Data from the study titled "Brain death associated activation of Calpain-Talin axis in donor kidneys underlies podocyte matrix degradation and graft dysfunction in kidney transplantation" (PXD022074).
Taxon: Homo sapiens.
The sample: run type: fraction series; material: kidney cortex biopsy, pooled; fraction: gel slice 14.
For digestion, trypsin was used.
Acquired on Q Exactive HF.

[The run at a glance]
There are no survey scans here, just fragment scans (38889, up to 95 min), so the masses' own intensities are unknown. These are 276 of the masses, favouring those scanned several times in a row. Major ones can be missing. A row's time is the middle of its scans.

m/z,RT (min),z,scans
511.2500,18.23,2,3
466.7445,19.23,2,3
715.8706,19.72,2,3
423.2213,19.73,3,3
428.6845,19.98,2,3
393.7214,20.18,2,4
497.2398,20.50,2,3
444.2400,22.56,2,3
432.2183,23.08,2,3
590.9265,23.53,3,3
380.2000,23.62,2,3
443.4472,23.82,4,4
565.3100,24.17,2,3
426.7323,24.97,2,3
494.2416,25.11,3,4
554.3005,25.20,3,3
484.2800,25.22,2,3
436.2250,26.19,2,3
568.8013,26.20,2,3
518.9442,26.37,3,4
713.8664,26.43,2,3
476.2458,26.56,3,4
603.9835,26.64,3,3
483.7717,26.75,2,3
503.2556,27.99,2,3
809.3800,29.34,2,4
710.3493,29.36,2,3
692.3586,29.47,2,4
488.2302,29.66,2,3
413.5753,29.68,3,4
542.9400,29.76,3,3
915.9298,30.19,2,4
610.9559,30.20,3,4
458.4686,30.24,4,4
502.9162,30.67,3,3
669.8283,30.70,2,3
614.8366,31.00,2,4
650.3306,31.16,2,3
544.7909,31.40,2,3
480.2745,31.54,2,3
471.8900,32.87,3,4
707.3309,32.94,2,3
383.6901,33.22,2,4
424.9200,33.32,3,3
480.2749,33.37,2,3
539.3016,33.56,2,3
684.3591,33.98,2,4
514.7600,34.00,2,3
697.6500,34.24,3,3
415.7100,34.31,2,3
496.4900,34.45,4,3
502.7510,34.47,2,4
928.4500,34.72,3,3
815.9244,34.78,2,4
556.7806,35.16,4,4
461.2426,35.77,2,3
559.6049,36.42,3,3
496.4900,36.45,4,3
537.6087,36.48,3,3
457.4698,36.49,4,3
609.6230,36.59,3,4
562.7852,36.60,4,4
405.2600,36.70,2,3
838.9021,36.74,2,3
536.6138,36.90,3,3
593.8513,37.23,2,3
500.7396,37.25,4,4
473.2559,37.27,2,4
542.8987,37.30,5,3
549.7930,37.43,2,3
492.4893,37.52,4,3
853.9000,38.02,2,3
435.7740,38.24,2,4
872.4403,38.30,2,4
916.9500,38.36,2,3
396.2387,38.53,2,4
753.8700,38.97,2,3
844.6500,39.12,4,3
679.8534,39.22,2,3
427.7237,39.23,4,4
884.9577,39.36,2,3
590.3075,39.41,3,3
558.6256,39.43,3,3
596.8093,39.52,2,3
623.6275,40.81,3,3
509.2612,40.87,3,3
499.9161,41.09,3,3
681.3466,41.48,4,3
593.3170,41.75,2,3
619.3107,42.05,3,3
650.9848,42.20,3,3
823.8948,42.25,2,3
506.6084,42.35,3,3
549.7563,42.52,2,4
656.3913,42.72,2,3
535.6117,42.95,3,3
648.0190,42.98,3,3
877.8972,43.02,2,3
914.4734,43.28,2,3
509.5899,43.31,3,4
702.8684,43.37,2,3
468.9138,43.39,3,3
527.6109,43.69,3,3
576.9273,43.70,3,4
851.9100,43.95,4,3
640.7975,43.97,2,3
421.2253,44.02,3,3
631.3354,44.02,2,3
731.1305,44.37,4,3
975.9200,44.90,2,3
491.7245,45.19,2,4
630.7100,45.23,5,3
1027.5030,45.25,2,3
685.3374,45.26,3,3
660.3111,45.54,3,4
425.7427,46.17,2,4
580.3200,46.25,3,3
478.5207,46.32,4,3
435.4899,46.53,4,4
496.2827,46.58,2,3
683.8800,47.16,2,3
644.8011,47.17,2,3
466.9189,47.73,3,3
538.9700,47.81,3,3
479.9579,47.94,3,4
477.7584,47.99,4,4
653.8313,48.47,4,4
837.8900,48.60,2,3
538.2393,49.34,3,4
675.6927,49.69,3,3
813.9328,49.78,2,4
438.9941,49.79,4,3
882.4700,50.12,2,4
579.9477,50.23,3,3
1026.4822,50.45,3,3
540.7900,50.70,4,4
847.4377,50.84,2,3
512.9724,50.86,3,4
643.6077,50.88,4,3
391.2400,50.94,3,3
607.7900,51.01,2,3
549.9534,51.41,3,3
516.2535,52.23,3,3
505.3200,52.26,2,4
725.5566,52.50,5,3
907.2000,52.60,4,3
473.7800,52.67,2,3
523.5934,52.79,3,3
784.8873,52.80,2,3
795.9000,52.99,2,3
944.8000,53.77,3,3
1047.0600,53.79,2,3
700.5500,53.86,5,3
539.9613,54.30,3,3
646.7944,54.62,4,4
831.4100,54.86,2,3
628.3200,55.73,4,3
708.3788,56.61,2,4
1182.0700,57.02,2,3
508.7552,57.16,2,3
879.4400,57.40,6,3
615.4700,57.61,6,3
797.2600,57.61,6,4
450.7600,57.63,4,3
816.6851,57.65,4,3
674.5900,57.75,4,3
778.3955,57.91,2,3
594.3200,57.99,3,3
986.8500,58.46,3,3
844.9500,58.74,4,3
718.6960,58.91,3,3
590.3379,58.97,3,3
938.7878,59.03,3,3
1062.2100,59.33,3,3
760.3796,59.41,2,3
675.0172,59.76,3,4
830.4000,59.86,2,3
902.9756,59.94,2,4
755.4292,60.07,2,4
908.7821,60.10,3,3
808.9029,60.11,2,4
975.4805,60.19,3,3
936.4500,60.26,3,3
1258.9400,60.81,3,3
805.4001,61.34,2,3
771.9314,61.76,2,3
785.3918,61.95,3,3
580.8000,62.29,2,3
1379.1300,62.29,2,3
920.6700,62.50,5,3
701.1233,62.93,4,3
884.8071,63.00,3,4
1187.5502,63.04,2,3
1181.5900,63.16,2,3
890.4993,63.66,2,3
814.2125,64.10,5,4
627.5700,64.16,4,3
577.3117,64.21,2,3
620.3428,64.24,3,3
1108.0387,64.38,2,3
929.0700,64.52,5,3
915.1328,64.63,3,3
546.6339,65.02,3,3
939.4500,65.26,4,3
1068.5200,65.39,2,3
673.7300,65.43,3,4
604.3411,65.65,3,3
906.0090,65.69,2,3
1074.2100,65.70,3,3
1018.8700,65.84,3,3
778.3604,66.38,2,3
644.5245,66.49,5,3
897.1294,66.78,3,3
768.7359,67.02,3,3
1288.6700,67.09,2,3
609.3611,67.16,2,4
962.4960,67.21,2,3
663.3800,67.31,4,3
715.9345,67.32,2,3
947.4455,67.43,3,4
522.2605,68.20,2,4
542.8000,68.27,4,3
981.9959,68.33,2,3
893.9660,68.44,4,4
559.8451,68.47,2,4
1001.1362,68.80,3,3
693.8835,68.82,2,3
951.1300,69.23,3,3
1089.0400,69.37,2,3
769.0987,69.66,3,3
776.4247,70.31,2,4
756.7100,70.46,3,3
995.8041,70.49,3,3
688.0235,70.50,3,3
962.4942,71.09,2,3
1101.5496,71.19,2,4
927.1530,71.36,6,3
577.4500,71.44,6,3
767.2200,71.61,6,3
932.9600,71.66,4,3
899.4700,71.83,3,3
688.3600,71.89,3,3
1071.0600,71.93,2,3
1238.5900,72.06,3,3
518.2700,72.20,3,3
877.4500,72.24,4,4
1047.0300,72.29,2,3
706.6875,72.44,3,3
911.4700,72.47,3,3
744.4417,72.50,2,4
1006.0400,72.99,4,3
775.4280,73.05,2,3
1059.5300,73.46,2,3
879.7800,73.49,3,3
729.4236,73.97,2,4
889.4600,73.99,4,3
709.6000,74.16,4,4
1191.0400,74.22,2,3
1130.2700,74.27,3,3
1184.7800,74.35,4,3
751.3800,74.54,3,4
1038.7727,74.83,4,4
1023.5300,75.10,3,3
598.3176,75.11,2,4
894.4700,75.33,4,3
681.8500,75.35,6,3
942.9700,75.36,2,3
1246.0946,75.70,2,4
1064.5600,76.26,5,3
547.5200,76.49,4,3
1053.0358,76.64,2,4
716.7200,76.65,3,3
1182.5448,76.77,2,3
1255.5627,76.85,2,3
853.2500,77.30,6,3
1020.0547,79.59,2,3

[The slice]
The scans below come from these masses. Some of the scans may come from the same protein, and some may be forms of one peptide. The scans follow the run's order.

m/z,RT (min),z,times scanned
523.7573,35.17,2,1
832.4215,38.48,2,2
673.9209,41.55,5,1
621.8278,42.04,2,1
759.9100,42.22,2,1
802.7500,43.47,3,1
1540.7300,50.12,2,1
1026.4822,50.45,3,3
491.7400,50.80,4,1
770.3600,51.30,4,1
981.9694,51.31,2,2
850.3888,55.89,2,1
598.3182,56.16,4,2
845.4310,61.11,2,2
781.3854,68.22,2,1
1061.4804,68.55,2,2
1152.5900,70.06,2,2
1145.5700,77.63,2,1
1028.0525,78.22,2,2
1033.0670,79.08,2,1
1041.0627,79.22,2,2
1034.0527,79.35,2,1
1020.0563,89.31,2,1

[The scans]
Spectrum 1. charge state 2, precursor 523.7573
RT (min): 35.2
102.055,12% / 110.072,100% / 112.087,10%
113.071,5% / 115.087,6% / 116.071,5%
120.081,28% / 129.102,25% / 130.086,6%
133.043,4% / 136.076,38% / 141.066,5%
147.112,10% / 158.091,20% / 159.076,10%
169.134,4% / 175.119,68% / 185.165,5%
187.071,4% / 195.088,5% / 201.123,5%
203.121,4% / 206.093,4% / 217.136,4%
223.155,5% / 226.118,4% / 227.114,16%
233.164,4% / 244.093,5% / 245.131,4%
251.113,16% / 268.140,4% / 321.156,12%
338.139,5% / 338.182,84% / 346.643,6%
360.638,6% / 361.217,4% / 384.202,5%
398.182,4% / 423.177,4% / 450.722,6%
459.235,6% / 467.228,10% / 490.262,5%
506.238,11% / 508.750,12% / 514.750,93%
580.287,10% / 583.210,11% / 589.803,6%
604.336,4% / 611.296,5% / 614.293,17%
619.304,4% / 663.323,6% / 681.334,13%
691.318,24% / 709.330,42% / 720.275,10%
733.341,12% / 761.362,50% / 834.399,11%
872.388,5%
Labelled peaks: 514.750 precursor-18^2, 338.182 y2, 175.119 y1, 761.362 y5, 709.330 b5, 136.076 imm Y, 120.081 imm F, 691.318 b5-18, 158.091 y1-17, 614.293 y4, 681.334 a5, 321.156 y2-17, 102.055 a1, 580.287 b4, 112.087 imm R-17, 467.228 y3, 459.235 y6^2, 450.722 y6-17^2, 872.388 b6, 268.140 b2-18
Assignment: [Acetyl]-SRFFEYR - fairly high
From: Glycine amidinotransferase, mitochondrial (GATM, P50440)

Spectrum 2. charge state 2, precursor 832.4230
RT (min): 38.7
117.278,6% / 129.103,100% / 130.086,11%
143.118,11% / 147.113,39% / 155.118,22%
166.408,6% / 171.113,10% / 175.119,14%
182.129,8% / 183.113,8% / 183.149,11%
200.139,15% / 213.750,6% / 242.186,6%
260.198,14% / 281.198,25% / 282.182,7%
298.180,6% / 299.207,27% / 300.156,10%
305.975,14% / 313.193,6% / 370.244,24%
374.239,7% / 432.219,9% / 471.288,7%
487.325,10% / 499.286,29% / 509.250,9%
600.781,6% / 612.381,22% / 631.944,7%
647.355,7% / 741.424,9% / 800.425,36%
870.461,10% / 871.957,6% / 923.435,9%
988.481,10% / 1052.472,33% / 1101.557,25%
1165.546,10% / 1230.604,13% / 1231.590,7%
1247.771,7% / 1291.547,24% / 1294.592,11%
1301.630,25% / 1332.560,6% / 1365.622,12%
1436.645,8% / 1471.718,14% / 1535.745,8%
Labelled peaks: 129.103 y1-18, 147.113 y1, 800.425 precursor-64^2, 1052.472 y8, 499.286 b5, 299.207 b3, 281.198 b3-18, 1101.557 y9-64, 370.244 b4, 1291.547 b11, 612.381 b6, 200.139 b2, 260.198 y2, 1230.604 y10-64, 1365.622 y11, 1294.592 y10, 143.118 internal AV-28, 130.086 y1-17, 988.481 y8-64, 870.461 b8, 171.113 internal AV, 1165.546 y9, 487.325 y4, 300.156 internal VAE, 741.424 b7, 923.435 y7, 509.250 b9^2, 182.129 b2-18, 1535.745 y13, 183.113 b2-17, 647.355 y5, 282.182 b3-17, 242.186 y2-18
Assignment: KAVAEIEEM[Oxidation]C[Carbamidomethyl]NILK - high
From: Glycine amidinotransferase, mitochondrial (GATM, P50440)

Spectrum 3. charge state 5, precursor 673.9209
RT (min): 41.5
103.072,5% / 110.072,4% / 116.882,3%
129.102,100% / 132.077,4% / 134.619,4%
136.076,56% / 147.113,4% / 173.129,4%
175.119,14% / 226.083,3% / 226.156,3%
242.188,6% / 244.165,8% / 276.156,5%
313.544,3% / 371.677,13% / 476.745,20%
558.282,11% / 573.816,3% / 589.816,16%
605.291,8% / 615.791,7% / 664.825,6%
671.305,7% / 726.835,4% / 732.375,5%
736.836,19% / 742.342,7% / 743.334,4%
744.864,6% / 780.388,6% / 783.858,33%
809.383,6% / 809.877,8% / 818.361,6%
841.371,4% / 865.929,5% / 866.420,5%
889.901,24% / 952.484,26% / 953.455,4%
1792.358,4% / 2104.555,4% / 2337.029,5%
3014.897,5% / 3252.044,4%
Labelled peaks: 136.076 imm Y, 952.484 y8, 476.745 y8^2, 736.836 y12^2, 175.119 y1, 371.677 y6^2, 558.282 y9^2, 809.877 b15^2 iso1, 605.291 y5, 615.791 y10^2, 742.342 y6, 671.305 y11-17^2, 809.383 b15^2, 744.864 b14^2, 818.361 y13^2, 732.375 b7, 865.929 b16^2, 866.420 y14-17^2, 110.072 imm H, 226.156 internal PK
Assignment: GAKW[Oxidation]TTAPKPTM[Oxidation]ADELYNQDYPIHSVEDR - very low
From: Glycine amidinotransferase, mitochondrial (GATM, P50440), if the peptide is right

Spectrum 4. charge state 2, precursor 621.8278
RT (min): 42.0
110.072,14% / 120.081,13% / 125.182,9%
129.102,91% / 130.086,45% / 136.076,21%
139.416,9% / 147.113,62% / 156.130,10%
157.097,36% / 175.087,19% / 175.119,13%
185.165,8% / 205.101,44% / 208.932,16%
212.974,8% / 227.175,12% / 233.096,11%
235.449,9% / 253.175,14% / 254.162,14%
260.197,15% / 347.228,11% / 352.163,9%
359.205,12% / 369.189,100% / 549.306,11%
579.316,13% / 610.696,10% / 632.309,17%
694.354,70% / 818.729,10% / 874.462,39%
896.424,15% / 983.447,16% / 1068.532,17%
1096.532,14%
Labelled peaks: 369.189 b3, 129.102 y1-18, 694.354 b6, 147.113 y1, 130.086 y1-17, 874.462 y7, 1068.532 y9-18, 983.447 b8, 260.197 y2, 896.424 b7, 254.162 b2, 1096.532 b9, 579.316 b5, 549.306 y4, 347.228 y3, 352.163 b3-17
Assignment: RPDPIDW[Oxidation]SLK - fairly high
From: Glycine amidinotransferase, mitochondrial (GATM, P50440)

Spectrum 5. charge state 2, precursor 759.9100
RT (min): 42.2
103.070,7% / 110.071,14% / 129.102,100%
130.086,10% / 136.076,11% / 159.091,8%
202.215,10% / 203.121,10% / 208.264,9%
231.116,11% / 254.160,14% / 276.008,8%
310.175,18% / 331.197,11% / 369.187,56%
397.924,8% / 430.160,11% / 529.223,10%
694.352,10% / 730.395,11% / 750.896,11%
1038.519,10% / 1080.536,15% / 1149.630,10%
Labelled peaks: 129.102 y1-18, 369.187 b3, 310.175 y2, 1080.536 b9, 254.160 b2, 136.076 imm Y, 750.896 precursor-17^2, 1149.630 y9, 694.352 b6, 130.086 y1-17, 159.091 imm W
Assignment: RPDPIDWSLKYK selected as M+1 - fairly high
From: Glycine amidinotransferase, mitochondrial (GATM, P50440)

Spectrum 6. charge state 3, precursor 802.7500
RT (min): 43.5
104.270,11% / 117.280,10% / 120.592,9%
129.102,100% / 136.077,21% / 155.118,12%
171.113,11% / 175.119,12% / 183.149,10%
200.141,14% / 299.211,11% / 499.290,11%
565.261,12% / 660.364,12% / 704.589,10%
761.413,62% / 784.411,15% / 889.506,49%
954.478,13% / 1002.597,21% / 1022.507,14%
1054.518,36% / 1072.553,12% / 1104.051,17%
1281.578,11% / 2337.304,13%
Compared with scan 2, this peptide measures about 742.40 Da heavier. Recurring here: that scan's b2, b3 and b5. Moved by the same mass: that scan's y1 to 889.506 (y8 here), y2 to 1002.597 (y9 here).
Labelled peaks: 761.413 y7, 889.506 y8, 1054.518 y18^2, 1002.597 y9, 1104.051 y19^2, 200.141 b2, 954.478 y16^2, 175.119 y1, 660.364 y6, 171.113 internal AV, 499.290 b5, 299.211 b3
Assignment: KAVAEIEEM[Oxidation]C[Carbamidomethyl]NILKTEGVTVR - fairly high
From: Glycine amidinotransferase, mitochondrial (GATM, P50440)

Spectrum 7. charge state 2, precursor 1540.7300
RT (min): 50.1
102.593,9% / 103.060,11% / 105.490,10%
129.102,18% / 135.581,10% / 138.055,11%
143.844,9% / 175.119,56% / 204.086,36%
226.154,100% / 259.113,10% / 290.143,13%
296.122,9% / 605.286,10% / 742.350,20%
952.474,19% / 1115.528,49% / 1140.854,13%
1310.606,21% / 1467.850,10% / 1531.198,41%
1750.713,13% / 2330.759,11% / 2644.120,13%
Labelled peaks: 175.119 y1, 1115.528 y9, 742.350 y6, 952.474 y8, 290.143 y2, 605.286 y5
Assignment: WTTAPKPTMADELYNQDYPIHSVEDR selected as M+3 - low
From: Glycine amidinotransferase, mitochondrial (GATM, P50440), if the peptide is right

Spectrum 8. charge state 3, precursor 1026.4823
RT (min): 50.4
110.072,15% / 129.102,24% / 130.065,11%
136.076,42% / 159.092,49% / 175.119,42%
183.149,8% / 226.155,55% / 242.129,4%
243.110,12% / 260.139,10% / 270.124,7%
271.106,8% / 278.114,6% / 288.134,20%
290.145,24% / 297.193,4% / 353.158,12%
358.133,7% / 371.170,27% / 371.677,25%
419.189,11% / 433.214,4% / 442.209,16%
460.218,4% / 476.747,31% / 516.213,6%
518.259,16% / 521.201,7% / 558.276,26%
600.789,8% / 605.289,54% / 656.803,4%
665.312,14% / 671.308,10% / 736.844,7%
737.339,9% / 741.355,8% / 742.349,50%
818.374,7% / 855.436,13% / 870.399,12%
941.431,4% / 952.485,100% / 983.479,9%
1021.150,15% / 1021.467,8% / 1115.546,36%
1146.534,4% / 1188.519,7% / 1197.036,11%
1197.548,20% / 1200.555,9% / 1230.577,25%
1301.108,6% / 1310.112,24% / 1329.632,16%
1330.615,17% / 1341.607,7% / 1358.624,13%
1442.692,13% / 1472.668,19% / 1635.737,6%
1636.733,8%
Labelled peaks: 952.485 y8, 226.155 internal PK, 605.289 y5, 742.349 y6, 159.092 imm W, 136.076 imm Y, 175.119 y1, 1115.546 y9, 476.747 y8^2, 371.170 b3-18, 558.276 y9^2, 1230.577 y10, 371.677 y6^2, 290.145 y2, 288.134 b2, 1197.548 y20^2 iso1, 1472.668 y12, 518.259 y4, 442.209 b4-18, 110.072 imm H, 665.312 b12^2, 1442.692 b13, 1358.624 y11, 855.436 y7, 243.110 internal NQ, 419.189 y3, 1197.036 y20^2, 260.139 a2, 671.308 y11-17^2, 737.339 y12^2 iso1, 1636.733 y13 iso1, 600.789 b11^2, 736.844 y12^2, 521.201 internal YNQD, 270.124 b2-18, 358.133 internal NQD, 818.374 y13^2, 1188.519 y20-17^2, 1341.607 y11-17, 278.114 internal YN, 1635.737 y13, 516.213 internal PTMAD, 1301.108 y22-17^2, 460.218 b4, 656.803 b12-17^2, 297.193 internal APK
Assignment: WTTAPKPTMADELYNQDYPIHSVEDR - high
From: Glycine amidinotransferase, mitochondrial (GATM, P50440)

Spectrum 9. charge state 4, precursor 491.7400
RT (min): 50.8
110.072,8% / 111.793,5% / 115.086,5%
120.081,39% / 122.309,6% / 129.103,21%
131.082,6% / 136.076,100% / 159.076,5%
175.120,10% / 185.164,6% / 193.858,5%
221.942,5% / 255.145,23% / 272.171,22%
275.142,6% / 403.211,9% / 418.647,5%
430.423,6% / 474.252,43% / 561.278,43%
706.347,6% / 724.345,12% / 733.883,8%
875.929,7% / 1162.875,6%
Labelled peaks: 136.076 imm Y, 474.252 y4, 561.278 y5, 120.081 imm F, 255.145 y2-17, 272.171 y2, 724.345 y6, 175.120 y1, 403.211 y3, 275.142 b2-17, 706.347 y6-18, 131.082 internal TG-28, 159.076 internal TG
Assignment: YKTPDFESTGLYSAMPR selected as M+1 - fairly high
From: Glycine amidinotransferase, mitochondrial (GATM, P50440)

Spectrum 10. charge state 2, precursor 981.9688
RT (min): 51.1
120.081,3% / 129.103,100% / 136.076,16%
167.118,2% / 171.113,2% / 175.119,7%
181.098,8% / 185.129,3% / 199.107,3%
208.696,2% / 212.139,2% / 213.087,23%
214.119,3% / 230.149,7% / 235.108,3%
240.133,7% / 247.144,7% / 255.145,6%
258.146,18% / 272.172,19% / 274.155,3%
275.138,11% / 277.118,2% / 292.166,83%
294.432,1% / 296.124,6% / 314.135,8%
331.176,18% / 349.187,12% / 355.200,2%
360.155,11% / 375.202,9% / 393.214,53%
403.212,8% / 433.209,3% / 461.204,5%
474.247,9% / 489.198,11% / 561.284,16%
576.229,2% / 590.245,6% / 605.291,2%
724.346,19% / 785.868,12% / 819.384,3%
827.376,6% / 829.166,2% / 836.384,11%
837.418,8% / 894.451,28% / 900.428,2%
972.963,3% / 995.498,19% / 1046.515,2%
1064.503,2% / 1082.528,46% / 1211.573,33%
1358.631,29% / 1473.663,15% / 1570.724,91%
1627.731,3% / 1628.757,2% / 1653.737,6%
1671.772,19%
Labelled peaks: 1570.724 y14, 292.166 b2, 393.214 b3, 1082.528 y10, 1211.573 y11, 1358.631 y12, 894.451 y8, 213.087 internal PD, 272.172 y2, 995.498 y9, 724.346 y6, 1671.772 y15, 561.284 y5, 136.076 imm Y, 1473.663 y13, 785.868 y14^2, 275.138 b2-17, 489.198 internal PDFE, 836.384 y15^2, 360.155 internal PDF, 375.202 b3-18, 474.247 y4, 837.418 y7, 403.212 y3, 181.098 internal TP-18, 314.135 internal TPD, 230.149 internal KT, 175.119 y1, 1653.737 y15-18, 296.124 internal TPD-18, 255.145 y2-17, 827.376 y15-18^2, 461.204 internal TPDF, 972.963 precursor-18^2, 120.081 imm F, 199.107 internal TP, 274.155 b2-18, 605.291 b5, 576.229 internal PDFES, 900.428 y16^2, 171.113 internal GL, 277.118 internal FE, 212.139 internal KT-18
Assignment: YKTPDFESTGLYSAMPR - high
From: Glycine amidinotransferase, mitochondrial (GATM, P50440)

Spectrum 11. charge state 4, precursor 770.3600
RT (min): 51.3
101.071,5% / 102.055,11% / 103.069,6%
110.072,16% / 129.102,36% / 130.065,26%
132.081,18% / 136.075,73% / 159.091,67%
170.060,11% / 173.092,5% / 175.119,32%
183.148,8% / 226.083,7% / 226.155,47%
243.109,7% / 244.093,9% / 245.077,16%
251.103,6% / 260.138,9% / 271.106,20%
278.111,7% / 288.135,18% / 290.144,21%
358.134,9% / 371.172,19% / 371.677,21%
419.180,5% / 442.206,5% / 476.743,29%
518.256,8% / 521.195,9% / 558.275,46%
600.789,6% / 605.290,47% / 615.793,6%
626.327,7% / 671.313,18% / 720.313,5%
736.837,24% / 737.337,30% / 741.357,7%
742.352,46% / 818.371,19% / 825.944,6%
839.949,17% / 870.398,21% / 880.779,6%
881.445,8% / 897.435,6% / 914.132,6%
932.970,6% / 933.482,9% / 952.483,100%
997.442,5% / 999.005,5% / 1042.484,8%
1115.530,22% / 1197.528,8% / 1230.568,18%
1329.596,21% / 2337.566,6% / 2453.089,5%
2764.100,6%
Labelled peaks: 952.483 y8, 136.075 imm Y, 159.091 imm W, 226.155 internal PK, 605.290 y5, 742.352 y6, 558.275 y9^2, 175.119 y1, 737.337 y12^2, 476.743 y8^2, 1115.530 y9, 1329.596 b12, 371.677 y6^2, 290.144 y2, 371.172 b3-18, 1230.568 y10, 671.313 y11-17^2, 288.135 b2, 110.072 imm H, 245.077 internal DE, 102.055 imm E, 260.138 a2, 244.093 internal N[Deamidated]Q, 518.256 y4, 1197.528 y20^2, 615.793 y10^2, 897.435 y23^3, 600.789 b11^2, 442.206 b4-18, 101.071 imm Q, 173.092 internal TA, 997.442 y16^2
Assignment: WTTAPKPTMADELYN[Deamidated]QDYPIHSVEDR - very low; WTTAPKPTMADELYNQDYPIHSVEDR selected as M+1 - very low; WTTAPKPTMADELYNQ[Deamidated]DYPIHSVEDR - very low
From: Glycine amidinotransferase, mitochondrial (GATM, P50440), if the peptide is right

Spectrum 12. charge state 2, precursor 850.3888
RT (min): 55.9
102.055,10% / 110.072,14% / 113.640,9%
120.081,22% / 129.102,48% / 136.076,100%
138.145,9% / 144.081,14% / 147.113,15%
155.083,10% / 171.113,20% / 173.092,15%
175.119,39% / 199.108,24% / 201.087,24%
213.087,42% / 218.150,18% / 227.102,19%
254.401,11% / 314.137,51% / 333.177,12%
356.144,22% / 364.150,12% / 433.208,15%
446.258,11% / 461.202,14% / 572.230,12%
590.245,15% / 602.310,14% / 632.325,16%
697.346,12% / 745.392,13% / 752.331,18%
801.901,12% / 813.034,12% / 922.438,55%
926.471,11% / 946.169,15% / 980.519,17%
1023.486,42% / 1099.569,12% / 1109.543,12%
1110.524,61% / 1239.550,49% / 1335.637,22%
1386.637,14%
Labelled peaks: 136.076 imm Y, 1110.524 y10, 922.438 y8, 314.137 b3, 1239.550 y11, 213.087 internal PD, 1023.486 y9, 175.119 y1, 199.108 b2, 120.081 imm F, 171.113 a2, 752.331 y6, 433.208 y7^2, 590.245 b5, 1386.637 y12, 461.202 b4, 364.150 internal FES, 572.230 b5-18, 102.055 imm E
Assignment: TPDFESTGLYS[Formyl]AMPR - medium
From: Glycine amidinotransferase, mitochondrial (GATM, P50440), if the peptide is right

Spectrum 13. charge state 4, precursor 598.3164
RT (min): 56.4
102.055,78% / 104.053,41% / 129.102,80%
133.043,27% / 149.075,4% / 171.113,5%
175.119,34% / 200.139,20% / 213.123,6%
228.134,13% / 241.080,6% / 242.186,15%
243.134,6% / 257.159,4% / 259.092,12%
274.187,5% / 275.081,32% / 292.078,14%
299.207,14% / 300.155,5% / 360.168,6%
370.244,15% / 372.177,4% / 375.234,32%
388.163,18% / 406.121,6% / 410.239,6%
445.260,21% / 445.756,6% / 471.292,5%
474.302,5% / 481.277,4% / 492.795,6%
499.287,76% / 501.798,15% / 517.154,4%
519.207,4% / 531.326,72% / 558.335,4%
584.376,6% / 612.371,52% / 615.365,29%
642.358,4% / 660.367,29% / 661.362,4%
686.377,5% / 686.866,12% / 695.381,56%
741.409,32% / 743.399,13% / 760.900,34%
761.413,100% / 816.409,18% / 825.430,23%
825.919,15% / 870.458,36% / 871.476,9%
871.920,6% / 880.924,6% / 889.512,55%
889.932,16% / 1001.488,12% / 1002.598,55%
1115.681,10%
Compared with scan 6, this peptide measures about 15.99 Da lighter. Shared peaks include scan 6's b2, b3, b5, y1, y6, y7, y8 and y9.
Labelled peaks: 761.413 y7, 102.055 imm E, 499.287 b5, 531.326 y5, 695.381 y12^2, 1002.598 y9, 889.512 y8, 612.371 b6, 104.053 imm M, 870.458 b8, 760.900 y13^2, 175.119 y1, 275.081 internal C[Carbamidomethyl]N, 741.409 b7, 375.234 y3, 615.365 y11^2, 660.367 y6, 133.043 imm C(cam), 825.430 y14^2, 445.260 y8^2, 200.139 b2, 388.163 internal C[Carbamidomethyl]NI, 816.409 y14-18^2, 889.932 y15^2, 242.186 internal LK, 501.798 y9^2, 370.244 b4, 292.078 internal MC[Carbamidomethyl], 299.207 b3, 228.134 internal NI, 743.399 y7-18, 686.866 y12-17^2, 259.092 internal EE, 1001.488 b9, 1115.681 y10, 880.924 y15-18^2, 241.080 internal EE-18, 243.134 internal EI, 406.121 internal MC[Carbamidomethyl]N, 584.376 a6, 492.795 y9-18^2, 474.302 y4, 171.113 internal AV, 274.187 y2, 686.377 y12-18^2, 300.155 internal VAE, 471.292 a5, 642.358 y6-18, 257.159 y2-17, 372.177 internal EIE, 558.335 y10^2, 481.277 b5-18, 519.207 internal MC[Carbamidomethyl]NI
Assignment: KAVAEIEEMC[Carbamidomethyl]NILKTEGVTVR - high
From: Glycine amidinotransferase, mitochondrial (GATM, P50440)

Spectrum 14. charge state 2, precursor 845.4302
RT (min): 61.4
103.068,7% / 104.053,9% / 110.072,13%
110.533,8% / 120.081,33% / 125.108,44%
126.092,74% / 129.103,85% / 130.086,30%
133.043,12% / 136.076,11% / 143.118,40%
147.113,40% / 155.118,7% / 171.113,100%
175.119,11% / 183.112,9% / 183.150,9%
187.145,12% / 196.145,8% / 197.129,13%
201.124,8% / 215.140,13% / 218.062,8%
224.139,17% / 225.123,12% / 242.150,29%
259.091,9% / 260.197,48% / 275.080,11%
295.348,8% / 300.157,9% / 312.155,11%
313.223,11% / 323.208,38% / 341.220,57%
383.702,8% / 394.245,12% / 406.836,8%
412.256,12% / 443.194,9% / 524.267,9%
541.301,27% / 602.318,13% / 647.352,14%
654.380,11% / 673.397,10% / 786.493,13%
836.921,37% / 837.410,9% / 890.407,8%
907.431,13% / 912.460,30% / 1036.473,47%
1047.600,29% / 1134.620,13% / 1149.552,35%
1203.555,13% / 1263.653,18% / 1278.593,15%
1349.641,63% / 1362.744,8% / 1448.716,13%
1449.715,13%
Against scan 2, this peptide measures about 26.01 Da heavier. Recurring here: that scan's y1, y2 and y5.
Labelled peaks: 171.113 b1, 129.103 y1-18, 1349.641 y11, 341.220 b3, 260.197 y2, 1036.473 y8, 143.118 a1, 147.113 y1, 323.208 b3-18, 836.921 precursor-17^2, 1149.552 y9, 912.460 b8, 130.086 y1-17, 242.150 b2, 541.301 b5, 224.139 b2-18, 1278.593 y10, 647.352 y5, 1449.715 y12 iso1, 1203.555 b10, 1448.716 y12, 907.431 y7, 225.123 b2-17, 412.256 b4, 394.245 b4-18, 133.043 imm C(cam), 313.223 a3, 275.080 internal C[Carbamidomethyl]N, 654.380 b6, 104.053 imm M, 259.091 internal EE, 300.157 internal VAE, 524.267 b5-17, 383.702 b7-17^2, 890.407 y7-17
Assignment: [Acetyl]-KAVAEIEEMC[Carbamidomethyl]NILK - fairly high
From: Glycine amidinotransferase, mitochondrial (GATM, P50440)

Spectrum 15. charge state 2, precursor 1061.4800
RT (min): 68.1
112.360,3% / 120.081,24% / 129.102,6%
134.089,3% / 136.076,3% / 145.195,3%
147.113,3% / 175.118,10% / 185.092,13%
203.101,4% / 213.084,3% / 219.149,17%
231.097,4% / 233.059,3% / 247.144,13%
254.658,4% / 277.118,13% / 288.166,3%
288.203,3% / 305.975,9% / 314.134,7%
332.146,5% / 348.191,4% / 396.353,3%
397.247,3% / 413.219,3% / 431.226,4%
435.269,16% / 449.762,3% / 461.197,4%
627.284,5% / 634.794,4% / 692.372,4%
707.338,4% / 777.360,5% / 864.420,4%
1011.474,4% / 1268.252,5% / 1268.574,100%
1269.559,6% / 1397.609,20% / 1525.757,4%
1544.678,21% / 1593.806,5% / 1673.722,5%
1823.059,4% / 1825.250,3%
Labelled peaks: 1268.574 y10, 120.081 imm F, 1544.678 y12, 1397.609 y11, 219.149 a2, 435.269 y3, 185.092 internal TT-18, 247.144 b2, 277.118 internal EF, 175.118 y1, 314.134 internal TTE-18, 1673.722 y13, 332.146 internal TTE, 634.794 y10^2, 231.097 internal TE, 707.338 b6-18, 431.226 b4-18, 692.372 y6, 348.191 b3, 203.101 internal TT, 864.420 y7, 288.203 y2
Assignment: FVTTEFEPC[Carbamidomethyl]FD[Carbamidomethyl]AADFIR - medium
From: Glycine amidinotransferase, mitochondrial (GATM, P50440), if the peptide is right

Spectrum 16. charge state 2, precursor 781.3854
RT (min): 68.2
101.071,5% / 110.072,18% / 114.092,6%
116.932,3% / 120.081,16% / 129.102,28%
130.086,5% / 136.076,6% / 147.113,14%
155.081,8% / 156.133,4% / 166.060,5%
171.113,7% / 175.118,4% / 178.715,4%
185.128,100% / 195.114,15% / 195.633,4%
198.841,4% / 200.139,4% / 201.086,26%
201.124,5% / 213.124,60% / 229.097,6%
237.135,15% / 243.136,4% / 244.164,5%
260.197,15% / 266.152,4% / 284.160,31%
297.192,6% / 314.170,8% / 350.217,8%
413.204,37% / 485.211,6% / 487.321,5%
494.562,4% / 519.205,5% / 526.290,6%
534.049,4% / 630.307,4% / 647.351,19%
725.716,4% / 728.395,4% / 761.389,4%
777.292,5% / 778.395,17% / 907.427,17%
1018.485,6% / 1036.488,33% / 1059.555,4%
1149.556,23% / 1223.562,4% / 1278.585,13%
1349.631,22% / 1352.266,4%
Relative to scan 14, this peptide measures about 128.09 Da lighter. The peaks in common include that scan's y1, y2, y5, y7, y8, y9, y10 and y11. Moved by the same mass: scan 14's b3 to 213.124 (b2 here), b4 to 284.160 (b3 here), b5 to 413.204 (b4 here), b6 to 526.290 (b5 here).
Labelled peaks: 185.128 a2, 213.124 b2, 413.204 b4, 1036.488 y8, 284.160 b3, 129.102 y1-18, 201.086 internal AE, 1149.556 y9, 1349.631 y11, 647.351 y5, 907.427 y7, 778.395 y6, 195.114 b2-18, 260.197 y2, 147.113 y1, 1278.585 y10, 314.170 internal AEI, 171.113 internal VA, 526.290 b5, 1018.485 y8-18, 130.086 y1-17, 487.321 y4, 519.205 internal MC[Carbamidomethyl]NI, 266.152 b3-18, 243.136 internal EI
Assignment: [Acetyl]-AVAEIEEMC[Carbamidomethyl]NILK - fairly high
From: Glycine amidinotransferase, mitochondrial (GATM, P50440)

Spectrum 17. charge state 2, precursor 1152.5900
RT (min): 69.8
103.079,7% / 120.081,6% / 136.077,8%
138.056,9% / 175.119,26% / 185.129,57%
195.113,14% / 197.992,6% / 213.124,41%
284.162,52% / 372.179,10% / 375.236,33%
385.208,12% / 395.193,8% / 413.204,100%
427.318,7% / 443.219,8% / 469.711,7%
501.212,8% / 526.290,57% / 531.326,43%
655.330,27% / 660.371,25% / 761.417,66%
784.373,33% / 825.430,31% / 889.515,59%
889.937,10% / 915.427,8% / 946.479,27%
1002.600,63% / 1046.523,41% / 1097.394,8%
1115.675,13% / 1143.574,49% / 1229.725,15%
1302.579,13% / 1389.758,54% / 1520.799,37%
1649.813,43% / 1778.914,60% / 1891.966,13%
Relative to scan 16, this peptide measures about 742.41 Da heavier. Shared peaks include scan 16's b2, b3, b4 and b5. Shifted by that mass: scan 16's y1 to 889.515 (y8 here), y2 to 1002.600 (y9 here), y4 to 1229.725 (y11 here), y5 to 1389.758 (y12 here), y6 to 1520.799 (y13 here).
Labelled peaks: 413.204 b4, 761.417 y7, 1002.600 y9, 889.515 y8, 526.290 b5, 185.129 a2, 1389.758 y12, 284.162 b3, 1143.574 precursor-18^2, 1649.813 y14, 531.326 y5, 1046.523 y18^2, 213.124 b2, 1520.799 y13, 784.373 b7, 375.236 y3, 825.430 y14^2, 655.330 b6, 946.479 y16^2, 175.119 y1, 660.371 y6, 1229.725 y11, 195.113 b2-18, 1115.675 y10, 1891.966 y16, 1302.579 b11, 385.208 a4, 889.937 y15^2, 372.179 internal EIE, 915.427 b8, 395.193 b4-18
Assignment: [Acetyl]-AVAEIEEMC[Carbamidomethyl]NILKTEGVTVR - fairly high
From: Glycine amidinotransferase, mitochondrial (GATM, P50440)

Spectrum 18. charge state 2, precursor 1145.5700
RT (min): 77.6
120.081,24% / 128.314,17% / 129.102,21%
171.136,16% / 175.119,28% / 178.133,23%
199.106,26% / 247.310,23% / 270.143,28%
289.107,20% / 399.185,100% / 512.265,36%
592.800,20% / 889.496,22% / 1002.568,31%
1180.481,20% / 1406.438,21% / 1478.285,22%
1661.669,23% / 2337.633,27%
Labelled peaks: 399.185 b4, 512.265 b5, 1002.568 y9, 270.143 b3, 175.119 y1, 199.106 b2, 889.496 y8
Assignment: [Formyl]-AVAEIEEMC[Carbamidomethyl]NILKTEGVTVR - low
From: Glycine amidinotransferase, mitochondrial (GATM, P50440), if the peptide is right

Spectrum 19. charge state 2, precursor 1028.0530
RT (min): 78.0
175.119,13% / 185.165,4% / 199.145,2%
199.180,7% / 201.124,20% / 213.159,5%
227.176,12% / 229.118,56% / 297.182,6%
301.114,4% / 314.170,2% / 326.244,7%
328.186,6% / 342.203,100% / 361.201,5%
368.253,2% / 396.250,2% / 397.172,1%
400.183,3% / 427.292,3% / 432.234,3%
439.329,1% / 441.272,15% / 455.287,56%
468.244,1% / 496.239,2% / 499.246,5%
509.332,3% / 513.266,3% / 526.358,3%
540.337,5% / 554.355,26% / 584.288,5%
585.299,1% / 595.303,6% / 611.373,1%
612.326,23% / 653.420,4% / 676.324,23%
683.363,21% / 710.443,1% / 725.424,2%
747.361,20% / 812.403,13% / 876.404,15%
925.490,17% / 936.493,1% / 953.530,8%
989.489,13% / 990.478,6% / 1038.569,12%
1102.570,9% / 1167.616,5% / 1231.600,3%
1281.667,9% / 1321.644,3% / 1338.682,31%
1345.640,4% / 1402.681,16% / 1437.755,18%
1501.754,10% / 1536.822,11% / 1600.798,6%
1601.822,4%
Labelled peaks: 342.203 b3, 229.118 b2, 455.287 b4, 1338.682 y12-64, 554.355 b5, 612.326 y5-64, 676.324 y5, 683.363 y6-64, 747.361 y6, 201.124 a2, 1437.755 y13-64, 925.490 y8-64, 1402.681 y12, 876.404 y7, 812.403 y7-64, 989.489 y8, 175.119 y1, 1038.569 y9-64, 227.176 internal IL, 1536.822 y14-64, 1501.754 y13, 1102.570 y9, 1281.667 y11-64, 953.530 b9, 199.180 internal IL-28, 326.244 internal LIV, 1167.616 y10-64, 361.201 y2, 213.159 internal IV, 185.165 internal IV-28, 653.420 b6, 301.114 internal GNE, 400.183 internal VGNE, 526.358 a5, 427.292 a4, 432.234 y3, 314.170 internal IEA, 199.145 internal VV, 439.329 internal ILIV, 710.443 b7
Assignment: DILIVVGNEIIEAPM[Oxidation]AWR - high
From: Glycine amidinotransferase, mitochondrial (GATM, P50440)

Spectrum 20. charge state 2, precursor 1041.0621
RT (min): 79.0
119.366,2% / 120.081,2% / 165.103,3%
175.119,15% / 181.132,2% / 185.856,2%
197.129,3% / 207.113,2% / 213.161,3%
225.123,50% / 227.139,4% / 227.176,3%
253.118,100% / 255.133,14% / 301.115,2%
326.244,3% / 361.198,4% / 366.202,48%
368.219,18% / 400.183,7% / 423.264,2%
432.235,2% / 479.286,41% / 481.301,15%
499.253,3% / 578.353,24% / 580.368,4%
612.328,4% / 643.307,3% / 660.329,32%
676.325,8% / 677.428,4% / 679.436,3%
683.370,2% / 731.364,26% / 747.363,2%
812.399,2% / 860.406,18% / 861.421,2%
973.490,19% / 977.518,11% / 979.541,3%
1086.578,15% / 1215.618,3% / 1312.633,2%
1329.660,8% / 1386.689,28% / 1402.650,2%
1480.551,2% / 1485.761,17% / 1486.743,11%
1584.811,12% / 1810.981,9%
Relative to scan 19, this peptide measures about 26.02 Da heavier. The peaks in common include scan 19's y1, y2, y3, y5, y6 and y12. Shifted by that mass: scan 19's b2 to 255.133, b3 to 368.219, b4 to 481.301, b5 to 580.368, b6 to 679.436.
Labelled peaks: 368.219 b3, 481.301 b4, 175.119 y1, 255.133 b2, 676.325 y5, 580.368 b5, 361.198 y2, 227.139 a2, 612.328 y5-64, 679.436 b6, 979.541 b9, 432.235 y3, 1402.650 y12, 747.363 y6, 812.399 y7-64
Assignment: [Delta:H(2)C(2)]-DILIVVGNEIIEAPM[Oxidation]AWR - fairly high
From: Glycine amidinotransferase, mitochondrial (GATM, P50440)

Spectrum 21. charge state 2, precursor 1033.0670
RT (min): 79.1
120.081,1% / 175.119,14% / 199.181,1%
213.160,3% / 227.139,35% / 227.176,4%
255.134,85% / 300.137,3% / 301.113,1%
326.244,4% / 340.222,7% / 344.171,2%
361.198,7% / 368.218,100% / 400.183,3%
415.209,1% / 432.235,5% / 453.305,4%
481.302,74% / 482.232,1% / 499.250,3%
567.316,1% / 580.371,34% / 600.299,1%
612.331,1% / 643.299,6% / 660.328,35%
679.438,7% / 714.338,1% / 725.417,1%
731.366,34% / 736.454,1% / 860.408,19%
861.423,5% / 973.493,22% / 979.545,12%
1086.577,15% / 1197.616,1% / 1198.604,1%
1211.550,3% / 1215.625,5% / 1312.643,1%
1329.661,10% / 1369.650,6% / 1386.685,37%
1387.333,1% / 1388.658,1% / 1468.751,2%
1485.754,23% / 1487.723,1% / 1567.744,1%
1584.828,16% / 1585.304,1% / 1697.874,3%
Against scan 20, the neutral mass is about 15.99 Da lighter. The peaks in common include that scan's b3, b4, b5, b6, b9, y1, y2 and y3. Moved by the same mass: scan 20's y5 to 660.328, y6 to 731.366, y12 to 1386.685.
Labelled peaks: 368.218 b3, 255.134 b2, 481.302 b4, 1386.685 y12, 660.328 y5, 227.139 a2, 580.371 b5, 731.366 y6, 1485.754 y13, 973.493 y8, 860.408 y7, 1584.828 y14, 1086.577 y9, 175.119 y1, 979.545 b9, 1329.661 y11, 679.438 b6, 361.198 y2, 340.222 a3, 1369.650 y12-17, 643.299 y5-17, 1215.625 y10, 432.235 y3, 453.305 a4, 326.244 internal LIV, 227.176 internal IL, 213.160 internal IV, 400.183 internal VGNE, 300.137 internal APM, 344.171 y2-17, 301.113 internal GNE, 714.338 y6-17, 199.181 internal IL-28, 415.209 y3-17, 1312.643 y11-17, 736.454 b7, 1197.616 y10-18
Assignment: [Delta:H(2)C(2)]-DILIVVGNEIIEAPMAWR - fairly high
From: Glycine amidinotransferase, mitochondrial (GATM, P50440)

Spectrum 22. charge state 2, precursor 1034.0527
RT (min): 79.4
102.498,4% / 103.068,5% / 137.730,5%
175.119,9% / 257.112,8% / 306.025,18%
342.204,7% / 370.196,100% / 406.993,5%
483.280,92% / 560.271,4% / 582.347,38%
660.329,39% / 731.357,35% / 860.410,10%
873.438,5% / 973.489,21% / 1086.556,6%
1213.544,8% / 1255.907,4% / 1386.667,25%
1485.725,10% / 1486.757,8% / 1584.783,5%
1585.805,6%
Relative to scan 21, the neutral mass is about 1.97 Da heavier. Recurring here: scan 21's y1, y5, y6, y7, y8, y9, y12 and y13. Moved by the same mass: scan 21's b2 to 257.112, b3 to 370.196, b4 to 483.280, b5 to 582.347.
Labelled peaks: 370.196 b3, 483.280 b4, 660.329 y5, 582.347 b5, 731.357 y6, 1386.667 y12, 973.489 y8, 1485.725 y13, 860.410 y7, 175.119 y1, 257.112 b2, 342.204 a3, 1086.556 y9
Assignment: [Formyl]-DILIVVGNEIIEAPMAWR - fairly high
From: Glycine amidinotransferase, mitochondrial (GATM, P50440)

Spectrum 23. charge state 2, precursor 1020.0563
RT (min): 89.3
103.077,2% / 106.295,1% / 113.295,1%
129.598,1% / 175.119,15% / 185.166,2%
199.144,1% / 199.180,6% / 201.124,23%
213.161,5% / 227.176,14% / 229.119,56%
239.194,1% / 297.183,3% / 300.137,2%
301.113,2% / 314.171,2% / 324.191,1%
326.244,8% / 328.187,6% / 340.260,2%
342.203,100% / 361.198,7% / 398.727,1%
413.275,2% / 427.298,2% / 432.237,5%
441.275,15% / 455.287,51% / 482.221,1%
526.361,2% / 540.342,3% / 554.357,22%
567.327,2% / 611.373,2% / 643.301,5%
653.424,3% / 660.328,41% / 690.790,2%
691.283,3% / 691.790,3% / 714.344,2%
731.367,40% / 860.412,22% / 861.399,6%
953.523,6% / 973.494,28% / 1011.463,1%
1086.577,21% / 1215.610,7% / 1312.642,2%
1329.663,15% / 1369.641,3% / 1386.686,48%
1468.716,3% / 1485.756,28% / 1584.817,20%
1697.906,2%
Against scan 19, this peptide measures about 15.99 Da lighter. Recurring here: that scan's b3, b4, b5, b6, b9, y1, y2 and y3. Moved by the same mass: scan 19's y5 to 660.328, y6 to 731.367, y7 to 860.412, y8 to 973.494, y9 to 1086.577.
Labelled peaks: 342.203 b3, 229.119 b2, 455.287 b4, 1386.686 y12, 660.328 y5, 731.367 y6, 1485.756 y13, 973.494 y8, 201.124 a2, 554.357 b5, 860.412 y7, 1086.577 y9, 1584.817 y14, 175.119 y1, 1329.663 y11, 227.176 internal IL, 326.244 internal LIV, 1215.610 y10, 361.198 y2, 953.523 b9, 199.180 internal IL-28, 432.237 y3, 213.161 internal IV, 643.301 y5-17, 653.424 b6, 1468.716 y13-17, 301.113 internal GNE, 526.361 a5, 300.137 internal APM, 714.344 y6-17, 185.166 internal IV-28, 1697.906 y15, 314.171 internal IEA, 340.260 internal ILI, 1312.642 y11-17, 324.191 b3-18, 199.144 internal VV
Assignment: DILIVVGNEIIEAPMAWR - high
From: Glycine amidinotransferase, mitochondrial (GATM, P50440)

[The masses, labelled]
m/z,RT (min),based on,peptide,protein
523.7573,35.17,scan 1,[Acetyl]-SRFFEYR,GATM
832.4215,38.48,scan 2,KAVAEIEEM[Oxidation]C[Carbamidomethyl]NILK,GATM
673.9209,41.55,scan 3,GAKW[Oxidation]TTAPKPTM[Oxidation]ADELYNQDYPIHSVEDR (only a guess),"GATM, if the peptide is right"
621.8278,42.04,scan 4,RPDPIDW[Oxidation]SLK,GATM
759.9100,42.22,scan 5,RPDPIDWSLKYK selected as M+1,GATM
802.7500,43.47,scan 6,KAVAEIEEM[Oxidation]C[Carbamidomethyl]NILKTEGVTVR,GATM
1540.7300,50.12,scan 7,WTTAPKPTMADELYNQDYPIHSVEDR selected as M+3 (uncertain),"GATM, if the peptide is right"
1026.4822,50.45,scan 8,WTTAPKPTMADELYNQDYPIHSVEDR,GATM
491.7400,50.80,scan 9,YKTPDFESTGLYSAMPR selected as M+1,GATM
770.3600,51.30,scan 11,WTTAPKPTMADELYN[Deamidated]QDYPIHSVEDR (only a guess),"GATM, if the peptide is right"
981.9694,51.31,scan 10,YKTPDFESTGLYSAMPR,GATM
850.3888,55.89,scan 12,TPDFESTGLYS[Formyl]AMPR (uncertain),"GATM, if the peptide is right"
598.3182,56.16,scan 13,KAVAEIEEMC[Carbamidomethyl]NILKTEGVTVR,GATM
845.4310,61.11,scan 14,[Acetyl]-KAVAEIEEMC[Carbamidomethyl]NILK,GATM
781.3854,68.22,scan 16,[Acetyl]-AVAEIEEMC[Carbamidomethyl]NILK,GATM
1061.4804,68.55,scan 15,FVTTEFEPC[Carbamidomethyl]FD[Carbamidomethyl]AADFIR (uncertain),"GATM, if the peptide is right"
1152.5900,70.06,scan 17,[Acetyl]-AVAEIEEMC[Carbamidomethyl]NILKTEGVTVR,GATM
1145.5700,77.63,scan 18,[Formyl]-AVAEIEEMC[Carbamidomethyl]NILKTEGVTVR (only a guess),"GATM, if the peptide is right"
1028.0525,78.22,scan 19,DILIVVGNEIIEAPM[Oxidation]AWR,GATM
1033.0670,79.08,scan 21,[Delta:H(2)C(2)]-DILIVVGNEIIEAPMAWR,GATM
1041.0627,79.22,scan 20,[Delta:H(2)C(2)]-DILIVVGNEIIEAPM[Oxidation]AWR,GATM
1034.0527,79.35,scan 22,[Formyl]-DILIVVGNEIIEAPMAWR,GATM
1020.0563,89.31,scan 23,DILIVVGNEIIEAPMAWR,GATM

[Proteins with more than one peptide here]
- Scans 1, 2, 4, 5, 6, 8, 9, 10, 13, 14, 16, 17, 19, 20, 21, 22 and 23: 10 peptides of Glycine amidinotransferase, mitochondrial (GATM, P50440). These scans cover residues 122-194 and 210-235 of its 423 residues. Scans 3, 7, 11, 12, 15 and 18 may belong here too.